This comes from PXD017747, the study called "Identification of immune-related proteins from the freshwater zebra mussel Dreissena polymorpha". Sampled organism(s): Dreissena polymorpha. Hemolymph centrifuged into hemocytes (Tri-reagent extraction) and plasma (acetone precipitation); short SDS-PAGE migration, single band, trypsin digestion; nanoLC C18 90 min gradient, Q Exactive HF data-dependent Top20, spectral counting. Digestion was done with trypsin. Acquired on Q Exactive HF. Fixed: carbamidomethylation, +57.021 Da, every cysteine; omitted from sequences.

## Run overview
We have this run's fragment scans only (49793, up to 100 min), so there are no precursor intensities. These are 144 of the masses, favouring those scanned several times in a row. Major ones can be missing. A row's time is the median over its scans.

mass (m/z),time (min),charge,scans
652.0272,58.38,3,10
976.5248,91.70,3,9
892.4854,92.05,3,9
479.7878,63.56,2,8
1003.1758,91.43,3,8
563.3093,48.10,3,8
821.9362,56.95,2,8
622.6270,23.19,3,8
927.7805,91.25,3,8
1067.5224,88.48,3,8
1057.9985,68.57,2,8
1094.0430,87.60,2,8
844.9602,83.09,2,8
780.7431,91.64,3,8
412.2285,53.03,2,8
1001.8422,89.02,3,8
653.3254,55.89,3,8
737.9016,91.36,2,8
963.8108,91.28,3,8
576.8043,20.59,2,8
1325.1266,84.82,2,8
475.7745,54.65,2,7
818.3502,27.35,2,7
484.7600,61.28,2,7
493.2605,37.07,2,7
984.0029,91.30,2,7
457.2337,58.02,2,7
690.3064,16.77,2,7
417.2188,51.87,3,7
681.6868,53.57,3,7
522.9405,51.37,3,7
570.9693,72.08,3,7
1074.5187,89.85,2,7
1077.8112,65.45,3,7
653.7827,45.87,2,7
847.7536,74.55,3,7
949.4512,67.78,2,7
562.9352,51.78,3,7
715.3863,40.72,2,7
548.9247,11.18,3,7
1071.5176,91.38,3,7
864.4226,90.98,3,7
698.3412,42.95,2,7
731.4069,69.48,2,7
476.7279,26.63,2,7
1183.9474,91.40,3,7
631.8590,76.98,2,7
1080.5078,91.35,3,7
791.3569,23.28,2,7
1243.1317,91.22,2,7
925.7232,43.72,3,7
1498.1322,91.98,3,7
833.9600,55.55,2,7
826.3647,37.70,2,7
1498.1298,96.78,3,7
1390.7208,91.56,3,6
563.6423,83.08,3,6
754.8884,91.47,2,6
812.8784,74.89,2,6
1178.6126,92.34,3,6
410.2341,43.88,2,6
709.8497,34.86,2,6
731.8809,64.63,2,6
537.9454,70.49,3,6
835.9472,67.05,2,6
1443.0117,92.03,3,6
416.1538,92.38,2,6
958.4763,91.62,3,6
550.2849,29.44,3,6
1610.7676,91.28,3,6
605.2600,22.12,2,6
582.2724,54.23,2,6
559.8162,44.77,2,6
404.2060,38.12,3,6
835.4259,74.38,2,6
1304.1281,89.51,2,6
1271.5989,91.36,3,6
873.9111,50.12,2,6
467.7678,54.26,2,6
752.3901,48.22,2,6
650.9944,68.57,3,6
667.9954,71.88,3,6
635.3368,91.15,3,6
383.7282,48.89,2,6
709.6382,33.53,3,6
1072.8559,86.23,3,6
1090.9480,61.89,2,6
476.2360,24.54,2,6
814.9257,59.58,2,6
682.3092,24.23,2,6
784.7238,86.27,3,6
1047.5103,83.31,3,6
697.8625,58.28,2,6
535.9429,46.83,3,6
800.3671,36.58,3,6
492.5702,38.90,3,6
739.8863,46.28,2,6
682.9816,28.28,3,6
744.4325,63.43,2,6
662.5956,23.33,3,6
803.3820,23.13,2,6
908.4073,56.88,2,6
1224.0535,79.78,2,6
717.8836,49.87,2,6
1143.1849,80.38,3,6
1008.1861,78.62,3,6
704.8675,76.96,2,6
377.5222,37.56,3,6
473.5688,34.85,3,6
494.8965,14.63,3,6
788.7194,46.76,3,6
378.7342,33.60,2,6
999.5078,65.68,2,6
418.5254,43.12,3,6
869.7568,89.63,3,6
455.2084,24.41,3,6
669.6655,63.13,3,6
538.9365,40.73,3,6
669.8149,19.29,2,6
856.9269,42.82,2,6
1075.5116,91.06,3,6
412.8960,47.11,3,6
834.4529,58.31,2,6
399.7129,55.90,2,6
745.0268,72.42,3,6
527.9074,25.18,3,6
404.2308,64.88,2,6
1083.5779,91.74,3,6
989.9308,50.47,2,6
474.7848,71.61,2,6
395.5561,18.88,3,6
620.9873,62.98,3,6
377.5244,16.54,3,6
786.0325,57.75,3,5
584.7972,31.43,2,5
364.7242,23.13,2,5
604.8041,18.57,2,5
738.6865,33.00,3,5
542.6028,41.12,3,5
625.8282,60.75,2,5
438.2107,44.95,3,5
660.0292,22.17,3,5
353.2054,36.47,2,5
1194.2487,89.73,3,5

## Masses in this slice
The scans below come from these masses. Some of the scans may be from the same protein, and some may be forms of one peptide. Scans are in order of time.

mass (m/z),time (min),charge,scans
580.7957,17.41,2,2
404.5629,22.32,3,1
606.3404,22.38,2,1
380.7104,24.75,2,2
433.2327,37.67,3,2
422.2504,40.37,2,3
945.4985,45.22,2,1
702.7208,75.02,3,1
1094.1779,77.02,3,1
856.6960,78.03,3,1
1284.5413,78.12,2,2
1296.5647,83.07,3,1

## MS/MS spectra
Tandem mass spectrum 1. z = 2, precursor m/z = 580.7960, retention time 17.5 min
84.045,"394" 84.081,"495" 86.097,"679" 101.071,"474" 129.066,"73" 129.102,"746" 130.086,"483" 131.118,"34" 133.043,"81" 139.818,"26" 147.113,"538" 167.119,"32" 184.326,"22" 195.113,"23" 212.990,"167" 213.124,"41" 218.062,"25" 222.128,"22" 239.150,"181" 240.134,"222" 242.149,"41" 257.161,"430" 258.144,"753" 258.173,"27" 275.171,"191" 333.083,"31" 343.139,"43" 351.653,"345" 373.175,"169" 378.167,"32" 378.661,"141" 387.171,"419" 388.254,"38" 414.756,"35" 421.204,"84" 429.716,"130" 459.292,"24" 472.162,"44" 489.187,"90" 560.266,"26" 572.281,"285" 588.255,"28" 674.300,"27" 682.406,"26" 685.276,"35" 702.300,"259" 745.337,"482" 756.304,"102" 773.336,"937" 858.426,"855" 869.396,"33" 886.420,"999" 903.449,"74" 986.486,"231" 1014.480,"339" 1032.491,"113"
Top candidate: CGDRVNALQK (confidence 0.99)
Protein: MIB/HERC2 domain-containing protein (DPMN_077952, A0A9D3YQA5)
Assigned peaks: 886.42 [b8], 773.34 [b7], 858.43 [a8], 258.14 [y2-NH3], 129.10 [y1-H2O], 86.10 [imm L/I], 147.11 [y1], 84.08 [imm K-NH3], 130.09 [y1-NH3], 745.34 [a7], 101.07 [imm Q], 257.16 [y2-H2O], 387.17 [b7^2], 84.05 [imm Q-NH3], 351.65 [b6^2], 1014.48 [b9], 572.28 [precursor-NH3^2], 702.30 [b6], 986.49 [a9], 275.17 [y2], 378.66 [b7-NH3^2], 756.30 [b7-NH3], 489.19 [b4], 133.04 [a1], 472.16 [b4-NH3], 343.14 [b6-NH3^2], 242.15 [internal LQ], 388.25 [y3], 685.28 [b6-NH3], 414.76 [y7^2], 869.40 [b8-NH3], 378.17 [b7-H2O^2], 333.08 [b3], 588.26 [b5], 674.30 [a6], 218.06 [b2], 459.29 [y4]

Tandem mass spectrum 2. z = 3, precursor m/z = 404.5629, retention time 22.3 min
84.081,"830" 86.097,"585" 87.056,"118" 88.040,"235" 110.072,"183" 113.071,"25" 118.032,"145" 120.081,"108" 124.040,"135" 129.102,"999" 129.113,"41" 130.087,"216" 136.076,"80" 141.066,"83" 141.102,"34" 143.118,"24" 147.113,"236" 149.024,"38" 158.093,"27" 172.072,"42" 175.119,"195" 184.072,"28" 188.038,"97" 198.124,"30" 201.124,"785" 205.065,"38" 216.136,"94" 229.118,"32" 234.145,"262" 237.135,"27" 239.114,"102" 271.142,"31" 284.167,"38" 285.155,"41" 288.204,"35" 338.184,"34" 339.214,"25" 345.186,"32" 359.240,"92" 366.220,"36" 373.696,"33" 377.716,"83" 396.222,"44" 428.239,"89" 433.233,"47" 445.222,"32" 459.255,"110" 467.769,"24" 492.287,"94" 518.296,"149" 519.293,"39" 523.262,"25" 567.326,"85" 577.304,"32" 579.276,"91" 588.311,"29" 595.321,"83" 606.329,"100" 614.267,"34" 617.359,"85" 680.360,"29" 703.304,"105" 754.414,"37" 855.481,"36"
Top candidate: DLKTHVNGISK (confidence 0.99)
Protein: MIB/HERC2 domain-containing protein (DPMN_077952, A0A9D3YQA5)
Assigned peaks: 129.10 [y1-H2O], 84.08 [imm K-NH3], 201.12 [a2], 86.10 [imm L/I], 234.15 [y2], 147.11 [y1], 88.04 [a1], 130.09 [y1-NH3], 110.07 [imm H], 518.30 [y5], 87.06 [imm N], 239.11 [internal TH], 216.14 [y2-H2O], 492.29 [y9^2], 428.24 [y8^2], 567.33 [a5], 617.36 [y6], 377.72 [y7^2], 595.32 [b5], 433.23 [b8^2], 172.07 [internal NG], 285.16 [internal NGI], 754.41 [y7], 855.48 [y8], 366.22 [y10^3], 338.18 [internal THV], 577.30 [b5-H2O], 229.12 [b2], 271.14 [internal VNG], 237.14 [internal HV]

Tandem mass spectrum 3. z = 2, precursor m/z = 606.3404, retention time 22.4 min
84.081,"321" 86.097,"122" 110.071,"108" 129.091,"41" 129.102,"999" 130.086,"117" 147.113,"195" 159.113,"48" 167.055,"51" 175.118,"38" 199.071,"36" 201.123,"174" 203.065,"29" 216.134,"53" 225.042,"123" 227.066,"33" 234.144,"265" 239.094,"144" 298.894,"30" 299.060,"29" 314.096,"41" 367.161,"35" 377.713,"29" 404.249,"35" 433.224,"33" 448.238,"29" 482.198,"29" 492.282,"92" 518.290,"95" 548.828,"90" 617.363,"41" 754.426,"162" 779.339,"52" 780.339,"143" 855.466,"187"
The same neutral mass as scan 2, in a different charge state and at about the same time. Recurring here: scan 2's y1, y2, y5, y6, y7, y7^2, y8 and y9^2.
Top candidate: DLKTHVNGISK (confidence 0.99)
Protein: MIB/HERC2 domain-containing protein (DPMN_077952, A0A9D3YQA5)
Assigned peaks: 129.10 [y1-H2O], 84.08 [imm K-NH3], 234.14 [y2], 147.11 [y1], 855.47 [y8], 201.12 [a2], 754.43 [y7], 86.10 [imm L/I], 130.09 [y1-NH3], 110.07 [imm H], 518.29 [y5], 492.28 [y9^2], 548.83 [y10^2], 216.13 [y2-H2O], 617.36 [y6], 404.25 [y4], 433.22 [b8^2], 377.71 [y7^2]

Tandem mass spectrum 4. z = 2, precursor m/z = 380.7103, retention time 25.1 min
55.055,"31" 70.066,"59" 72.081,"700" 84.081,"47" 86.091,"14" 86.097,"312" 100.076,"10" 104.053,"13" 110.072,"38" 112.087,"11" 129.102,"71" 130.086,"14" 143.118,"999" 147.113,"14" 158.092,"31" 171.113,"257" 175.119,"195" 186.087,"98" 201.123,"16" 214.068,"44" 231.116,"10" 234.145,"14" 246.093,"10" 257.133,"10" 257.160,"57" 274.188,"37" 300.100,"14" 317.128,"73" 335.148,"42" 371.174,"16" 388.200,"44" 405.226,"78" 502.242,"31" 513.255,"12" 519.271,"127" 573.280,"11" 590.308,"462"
Top candidate: AVANMVR (confidence 0.90)
Protein: MIB/HERC2 domain-containing protein (DPMN_077952, A0A9D3YQA5)
Assigned peaks: 143.12 [a2], 72.08 [imm V], 590.31 [y5], 171.11 [b2], 175.12 [y1], 519.27 [y4], 186.09 [internal AN], 405.23 [y3], 317.13 [internal ANM], 257.16 [y2-NH3], 388.20 [y3-NH3], 274.19 [y2], 158.09 [y1-NH3], 502.24 [y4-NH3], 104.05 [imm M], 573.28 [y5-NH3], 112.09 [imm R-NH3], 231.12 [internal MV], 246.09 [internal NM]

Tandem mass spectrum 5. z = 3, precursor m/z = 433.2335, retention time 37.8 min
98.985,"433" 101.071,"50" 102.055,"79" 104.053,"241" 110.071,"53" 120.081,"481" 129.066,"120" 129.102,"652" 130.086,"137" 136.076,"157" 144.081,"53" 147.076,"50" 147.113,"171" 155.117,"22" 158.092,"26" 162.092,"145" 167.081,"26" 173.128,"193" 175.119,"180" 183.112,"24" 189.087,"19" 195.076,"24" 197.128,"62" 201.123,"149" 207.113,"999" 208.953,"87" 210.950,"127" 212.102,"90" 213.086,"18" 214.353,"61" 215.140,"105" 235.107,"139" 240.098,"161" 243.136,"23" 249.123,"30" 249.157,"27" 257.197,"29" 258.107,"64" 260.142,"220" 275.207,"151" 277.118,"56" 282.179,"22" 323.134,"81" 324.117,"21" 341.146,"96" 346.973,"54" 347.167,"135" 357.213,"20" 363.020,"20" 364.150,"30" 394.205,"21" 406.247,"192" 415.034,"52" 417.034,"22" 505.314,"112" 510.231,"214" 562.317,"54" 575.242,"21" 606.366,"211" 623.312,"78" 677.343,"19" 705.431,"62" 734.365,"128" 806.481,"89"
Top candidate: SFEQTVTVMKK (confidence 0.99)
Protein: MIB/HERC2 domain-containing protein (DPMN_077952, A0A9D3YQA5)
Assigned peaks: 207.11 [a2], 129.10 [y1-H2O], 120.08 [imm F], 104.05 [imm M], 606.37 [y5], 406.25 [y3], 147.11 [y1], 275.21 [y2], 235.11 [b2], 130.09 [y1-NH3], 505.31 [y4], 806.48 [y7], 102.06 [imm E], 705.43 [y6], 101.07 [imm Q], 364.15 [b3], 257.20 [y2-H2O], 575.24 [b5-H2O]

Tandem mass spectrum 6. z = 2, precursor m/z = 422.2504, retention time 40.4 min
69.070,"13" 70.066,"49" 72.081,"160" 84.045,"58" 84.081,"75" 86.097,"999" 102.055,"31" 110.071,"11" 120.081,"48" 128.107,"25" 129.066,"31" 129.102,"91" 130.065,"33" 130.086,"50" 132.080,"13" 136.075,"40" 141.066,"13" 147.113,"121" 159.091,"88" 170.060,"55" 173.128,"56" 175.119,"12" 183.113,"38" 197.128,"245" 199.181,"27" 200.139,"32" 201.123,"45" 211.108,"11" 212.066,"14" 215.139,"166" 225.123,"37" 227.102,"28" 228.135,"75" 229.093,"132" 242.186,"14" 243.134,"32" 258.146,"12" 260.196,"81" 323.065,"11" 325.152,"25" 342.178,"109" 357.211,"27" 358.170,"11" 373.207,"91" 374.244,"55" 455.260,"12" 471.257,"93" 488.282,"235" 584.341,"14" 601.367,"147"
Top candidate: ELINNLK (confidence 0.85)
Protein: MIB/HERC2 domain-containing protein (DPMN_077952, A0A9D3YQA5)
Assigned peaks: 86.10 [imm L/I], 488.28 [y4], 215.14 [a2], 601.37 [y5], 229.09 [internal NN], 147.11 [y1], 342.18 [internal INN], 471.26 [y4-NH3], 129.10 [y1-H2O], 260.20 [y2], 228.14 [internal IN], 84.08 [imm K-NH3], 84.05 [imm E-H2O], 130.09 [y1-NH3], 225.12 [b2-H2O], 243.13 [b2], 200.14 [internal IN-CO], 102.06 [a1], 357.21 [y3-NH3], 584.34 [y5-NH3], 242.19 [y2-H2O], 455.26 [internal LINN]

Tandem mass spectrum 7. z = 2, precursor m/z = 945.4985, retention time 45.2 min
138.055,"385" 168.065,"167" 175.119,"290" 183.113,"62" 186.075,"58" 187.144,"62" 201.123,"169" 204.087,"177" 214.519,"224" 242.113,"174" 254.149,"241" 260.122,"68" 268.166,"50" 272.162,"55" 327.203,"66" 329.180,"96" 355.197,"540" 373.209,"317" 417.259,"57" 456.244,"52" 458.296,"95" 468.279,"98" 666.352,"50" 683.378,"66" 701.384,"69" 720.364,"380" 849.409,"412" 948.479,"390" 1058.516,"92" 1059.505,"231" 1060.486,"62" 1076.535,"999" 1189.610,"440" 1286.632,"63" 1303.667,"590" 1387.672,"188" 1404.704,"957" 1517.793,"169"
Top candidate: LSATITNIQVESSENKR (confidence 0.99)
Protein: MIB/HERC2 domain-containing protein (DPMN_077952, A0A9D3YQA5)
Assigned peaks: 1076.54 [y9], 1404.70 [y12], 1303.67 [y11], 355.20 [b4-H2O], 1189.61 [y10], 849.41 [y7], 948.48 [y8], 720.36 [y6], 373.21 [b4], 175.12 [y1], 254.15 [b3-H2O], 1059.51 [y9-NH3], 1387.67 [y12-NH3], 242.11 [internal SAT-H2O], 201.12 [b2], 1517.79 [y13], 468.28 [b5-H2O], 329.18 [internal ITN], 1058.52 [y9-H2O], 701.38 [b7], 260.12 [internal SAT], 683.38 [b7-H2O], 1286.63 [y11-NH3], 183.11 [b2-H2O], 417.26 [y3], 272.16 [b3]

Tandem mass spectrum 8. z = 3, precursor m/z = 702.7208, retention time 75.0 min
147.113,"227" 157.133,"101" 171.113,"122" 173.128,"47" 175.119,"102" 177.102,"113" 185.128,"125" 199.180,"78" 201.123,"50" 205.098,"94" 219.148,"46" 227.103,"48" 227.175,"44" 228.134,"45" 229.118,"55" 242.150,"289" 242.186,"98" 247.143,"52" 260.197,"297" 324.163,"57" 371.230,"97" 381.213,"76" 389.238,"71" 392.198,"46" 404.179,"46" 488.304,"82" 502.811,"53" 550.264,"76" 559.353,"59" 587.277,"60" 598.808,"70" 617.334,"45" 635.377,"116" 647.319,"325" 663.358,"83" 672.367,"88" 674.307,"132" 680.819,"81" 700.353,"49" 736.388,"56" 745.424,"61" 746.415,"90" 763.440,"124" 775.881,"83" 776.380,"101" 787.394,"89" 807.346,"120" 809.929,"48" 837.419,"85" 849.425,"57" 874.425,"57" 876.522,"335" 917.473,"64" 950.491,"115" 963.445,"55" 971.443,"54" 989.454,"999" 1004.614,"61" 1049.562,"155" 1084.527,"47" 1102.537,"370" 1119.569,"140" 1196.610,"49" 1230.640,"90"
Top candidate: SSIDRDISDLKLQFVELK (confidence 0.99)
Protein: MIB/HERC2 domain-containing protein (DPMN_077952, A0A9D3YQA5)
Assigned peaks: 989.45 [b9], 1102.54 [b10], 876.52 [y7], 260.20 [y2], 242.15 [internal LQ], 147.11 [y1], 674.31 [b6], 763.44 [y6], 635.38 [y5], 242.19 [y2-H2O], 371.23 [y3-H2O], 1230.64 [b11], 746.42 [y6-NH3], 787.39 [b7], 672.37 [b12^2], 663.36 [b12-H2O^2], 488.30 [y4], 389.24 [y3], 745.42 [y6-H2O], 1004.61 [y8], 559.35 [y9^2], 874.43 [b8], 736.39 [b13^2], 229.12 [internal ID], 971.44 [b9-H2O], 502.81 [y8^2], 247.14 [internal FV], 201.12 [internal SI], 809.93 [b14^2], 173.13 [internal SI-CO], 1084.53 [b10-H2O], 219.15 [internal FV-CO]

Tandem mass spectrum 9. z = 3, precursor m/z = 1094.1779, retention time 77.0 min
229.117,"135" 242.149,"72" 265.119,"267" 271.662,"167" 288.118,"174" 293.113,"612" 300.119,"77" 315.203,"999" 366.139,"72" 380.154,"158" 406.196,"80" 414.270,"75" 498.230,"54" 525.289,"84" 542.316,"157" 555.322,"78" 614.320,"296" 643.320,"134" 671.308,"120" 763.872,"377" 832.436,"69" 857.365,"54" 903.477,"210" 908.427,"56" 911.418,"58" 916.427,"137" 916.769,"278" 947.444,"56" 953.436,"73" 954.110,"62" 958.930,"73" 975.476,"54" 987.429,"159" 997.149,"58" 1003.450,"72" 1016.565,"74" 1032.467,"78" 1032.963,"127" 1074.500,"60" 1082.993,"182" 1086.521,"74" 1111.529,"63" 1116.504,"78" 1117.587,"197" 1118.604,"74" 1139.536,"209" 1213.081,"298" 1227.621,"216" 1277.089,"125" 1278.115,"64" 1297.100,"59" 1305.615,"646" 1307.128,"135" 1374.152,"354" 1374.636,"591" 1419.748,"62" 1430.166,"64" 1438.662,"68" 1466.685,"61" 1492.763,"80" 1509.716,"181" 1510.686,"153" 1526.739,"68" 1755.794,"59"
Top candidate: YEIQHGQFLTFTCEPSDVFYFEPNRR (confidence 0.75)
Assigned peaks: 1305.62 [y21^2], 293.11 [b2], 763.87 [y12^2], 1374.15 [y22^2], 1213.08 [y19^2], 614.32 [y9^2], 265.12 [a2], 1227.62 [y9], 1139.54 [y18^2], 1082.99 [y17^2], 1509.72 [y12-NH3], 271.66 [y4^2], 542.32 [y4], 643.32 [a5], 1032.96 [y16^2+i], 1277.09 [y20^2], 671.31 [b5], 525.29 [y4-NH3], 406.20 [b3], 1032.47 [y16^2], 300.12 [internal PSD], 958.93 [y15^2], 242.15 [internal IQ], 1003.45 [b8], 1526.74 [y12], 1111.53 [y8-NH3], 1297.10 [y21-NH3^2], 908.43 [y14^2]

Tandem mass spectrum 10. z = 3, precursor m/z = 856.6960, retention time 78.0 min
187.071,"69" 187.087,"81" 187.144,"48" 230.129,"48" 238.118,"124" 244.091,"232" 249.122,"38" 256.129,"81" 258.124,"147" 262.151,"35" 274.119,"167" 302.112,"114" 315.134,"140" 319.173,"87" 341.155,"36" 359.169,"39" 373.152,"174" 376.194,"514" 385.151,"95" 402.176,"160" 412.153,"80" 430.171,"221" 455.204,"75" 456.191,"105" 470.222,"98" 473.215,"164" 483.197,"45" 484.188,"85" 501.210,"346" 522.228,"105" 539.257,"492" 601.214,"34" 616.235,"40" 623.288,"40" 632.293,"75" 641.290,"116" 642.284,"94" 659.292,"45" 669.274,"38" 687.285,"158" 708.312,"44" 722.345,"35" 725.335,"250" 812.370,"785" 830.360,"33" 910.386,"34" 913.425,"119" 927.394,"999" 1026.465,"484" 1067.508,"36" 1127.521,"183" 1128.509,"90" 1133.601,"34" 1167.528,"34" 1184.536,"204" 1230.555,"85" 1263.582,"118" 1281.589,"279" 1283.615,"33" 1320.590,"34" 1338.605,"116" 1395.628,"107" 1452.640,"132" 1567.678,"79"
Top candidate: GADWAWGEQDGGGPGTVDSWYGGSR (confidence 0.99)
Protein: MIB/HERC2 domain-containing protein (DPMN_077952, A0A9D3YQA5)
Assigned peaks: 927.39 [y8], 812.37 [y7], 376.19 [y4], 539.26 [y5], 1026.47 [y9], 501.21 [b5], 1281.59 [y12], 725.34 [y6], 244.09 [b3], 430.17 [b4], 1184.54 [y11], 1127.52 [y10], 373.15 [internal ADW], 274.12 [internal SW], 473.22 [a5], 402.18 [a4], 687.29 [b6], 258.12 [internal WA], 1452.64 [y15], 238.12 [internal PGT-H2O], 1263.58 [y12-H2O], 1338.61 [y13], 641.29 [y12^2], 302.11 [internal DW], 1395.63 [y14], 522.23 [y5-NH3], 470.22 [internal PGTVD], 319.17 [y3], 256.13 [internal PGT], 1567.68 [y16], 632.29 [y12-H2O^2], 187.07 [internal AD], 230.13 [internal WA-CO], 659.29 [a6], 483.20 [b5-H2O], 708.31 [y6-NH3], 359.17 [y4-NH3], 669.27 [b6-H2O], 262.15 [y2], 1320.59 [y13-H2O]

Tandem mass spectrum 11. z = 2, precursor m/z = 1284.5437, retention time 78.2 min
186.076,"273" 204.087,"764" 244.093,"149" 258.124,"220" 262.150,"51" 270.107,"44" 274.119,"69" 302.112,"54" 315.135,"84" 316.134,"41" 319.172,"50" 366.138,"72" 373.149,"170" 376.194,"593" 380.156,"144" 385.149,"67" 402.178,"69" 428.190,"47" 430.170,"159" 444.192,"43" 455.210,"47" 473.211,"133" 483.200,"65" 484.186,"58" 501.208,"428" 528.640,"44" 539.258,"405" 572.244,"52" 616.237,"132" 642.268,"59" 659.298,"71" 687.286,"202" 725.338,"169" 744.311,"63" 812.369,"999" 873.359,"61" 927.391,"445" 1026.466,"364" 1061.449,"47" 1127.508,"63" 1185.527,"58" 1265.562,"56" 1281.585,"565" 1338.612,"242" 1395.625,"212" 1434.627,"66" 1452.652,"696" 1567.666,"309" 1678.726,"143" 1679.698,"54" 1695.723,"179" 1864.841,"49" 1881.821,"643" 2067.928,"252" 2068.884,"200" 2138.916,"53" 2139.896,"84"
The same neutral mass as scan 10, at another charge and at about the same time. The peaks in common include that scan's y8, y9, y10, y12, y13, y14, y15 and y16.
Top candidate: GADWAWGEQDGGGPGTVDSWYGGSR (confidence 0.99)
Protein: MIB/HERC2 domain-containing protein (DPMN_077952, A0A9D3YQA5)
Assigned peaks: 812.37 [y7], 1452.65 [y15], 1881.82 [y19], 376.19 [y4], 1281.59 [y12], 927.39 [y8], 501.21 [b5], 539.26 [y5], 1026.47 [y9], 1567.67 [y16], 1338.61 [y13], 258.12 [internal WA], 1395.63 [y14], 687.29 [b6], 1695.72 [y17], 373.15 [internal ADW], 725.34 [y6], 430.17 [b4], 244.09 [b3], 1678.73 [y17-NH3], 473.21 [a5], 659.30 [a6], 274.12 [internal SW], 402.18 [a4], 1434.63 [y15-H2O], 483.20 [b5-H2O], 1127.51 [y10], 744.31 [b7], 873.36 [b8], 302.11 [internal DW], 2138.92 [y21], 262.15 [y2], 319.17 [y3], 1061.45 [y21-NH3^2]

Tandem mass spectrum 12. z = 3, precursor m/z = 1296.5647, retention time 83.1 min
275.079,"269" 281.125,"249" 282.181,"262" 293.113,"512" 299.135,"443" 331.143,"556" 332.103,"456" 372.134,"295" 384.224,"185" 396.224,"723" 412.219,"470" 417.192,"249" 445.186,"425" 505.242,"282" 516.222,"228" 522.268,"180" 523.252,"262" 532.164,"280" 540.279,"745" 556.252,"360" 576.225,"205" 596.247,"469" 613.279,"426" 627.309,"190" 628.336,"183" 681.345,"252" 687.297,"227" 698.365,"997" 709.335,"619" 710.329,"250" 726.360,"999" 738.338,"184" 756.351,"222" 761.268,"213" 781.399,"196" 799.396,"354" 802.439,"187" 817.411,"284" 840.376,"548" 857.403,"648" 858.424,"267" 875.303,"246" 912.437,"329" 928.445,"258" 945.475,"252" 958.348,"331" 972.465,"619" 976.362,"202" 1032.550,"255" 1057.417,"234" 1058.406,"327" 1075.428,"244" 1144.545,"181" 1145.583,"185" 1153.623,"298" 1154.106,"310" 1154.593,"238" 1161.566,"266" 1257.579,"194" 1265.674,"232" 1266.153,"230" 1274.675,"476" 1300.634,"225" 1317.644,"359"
Top candidate: GADWAWGEQ[Deamidated]DGGGPGTVDSWYGGSRANQQVM[Oxidation]VTWDK at M+2 (confidence 0.25); else GADWAWGEQDGGGPGTVDSWYGGSRANQQVM[Oxidation]VTWDK at M+3 (confidence 0.15); else EYLPSNLQSEGVCTSCPNCCSAANTVPLANCGIM[Oxidation]P (confidence 0.15); else GADWAWGEQDGGGPGTVDSWYGGSRAN[Deamidated]QQVM[Oxidation]VTWDK at M+2 (confidence 0.10)
Protein: MIB/HERC2 domain-containing protein (DPMN_077952, A0A9D3YQA5), if the peptide is right
Assigned peaks (top candidate): 1317.64 [y11-H2O], 928.45 [y16^2], 687.30 [b6]

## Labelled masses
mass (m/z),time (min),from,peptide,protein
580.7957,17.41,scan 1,CGDRVNALQK,MIB/HERC2 domain-containing protein (A0A9D3YQA5)
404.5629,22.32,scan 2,DLKTHVNGISK,MIB/HERC2 domain-containing protein (A0A9D3YQA5)
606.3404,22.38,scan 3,DLKTHVNGISK,MIB/HERC2 domain-containing protein (A0A9D3YQA5)
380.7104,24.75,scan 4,AVANMVR,MIB/HERC2 domain-containing protein (A0A9D3YQA5)
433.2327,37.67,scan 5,SFEQTVTVMKK,MIB/HERC2 domain-containing protein (A0A9D3YQA5)
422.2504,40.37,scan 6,ELINNLK,MIB/HERC2 domain-containing protein (A0A9D3YQA5)
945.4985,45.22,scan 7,LSATITNIQVESSENKR,MIB/HERC2 domain-containing protein (A0A9D3YQA5)
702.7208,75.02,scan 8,SSIDRDISDLKLQFVELK,MIB/HERC2 domain-containing protein (A0A9D3YQA5)
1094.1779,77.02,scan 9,YEIQHGQFLTFTCEPSDVFYFEPNRR (uncertain),-
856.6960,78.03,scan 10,GADWAWGEQDGGGPGTVDSWYGGSR,MIB/HERC2 domain-containing protein (A0A9D3YQA5)
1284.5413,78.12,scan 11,GADWAWGEQDGGGPGTVDSWYGGSR,MIB/HERC2 domain-containing protein (A0A9D3YQA5)
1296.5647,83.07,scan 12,GADWAWGEQ[Deamidated]DGGGPGTVDSWYGGSRANQQVM[Oxidation]VTWDK at M+2 (only a guess),"MIB/HERC2 domain-containing protein (A0A9D3YQA5), if the peptide is right"

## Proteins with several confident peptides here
- Scans 1, 2, 3, 4, 5, 6, 7, 8, 10 and 11: 8 peptides of MIB/HERC2 domain-containing protein (DPMN_077952, A0A9D3YQA5). These scans cover residues 40-57, 112-128, 145-151, 166-186, 190-200, 240-246 and 323-347 of its 383 residues. Scan 12 may belong here too.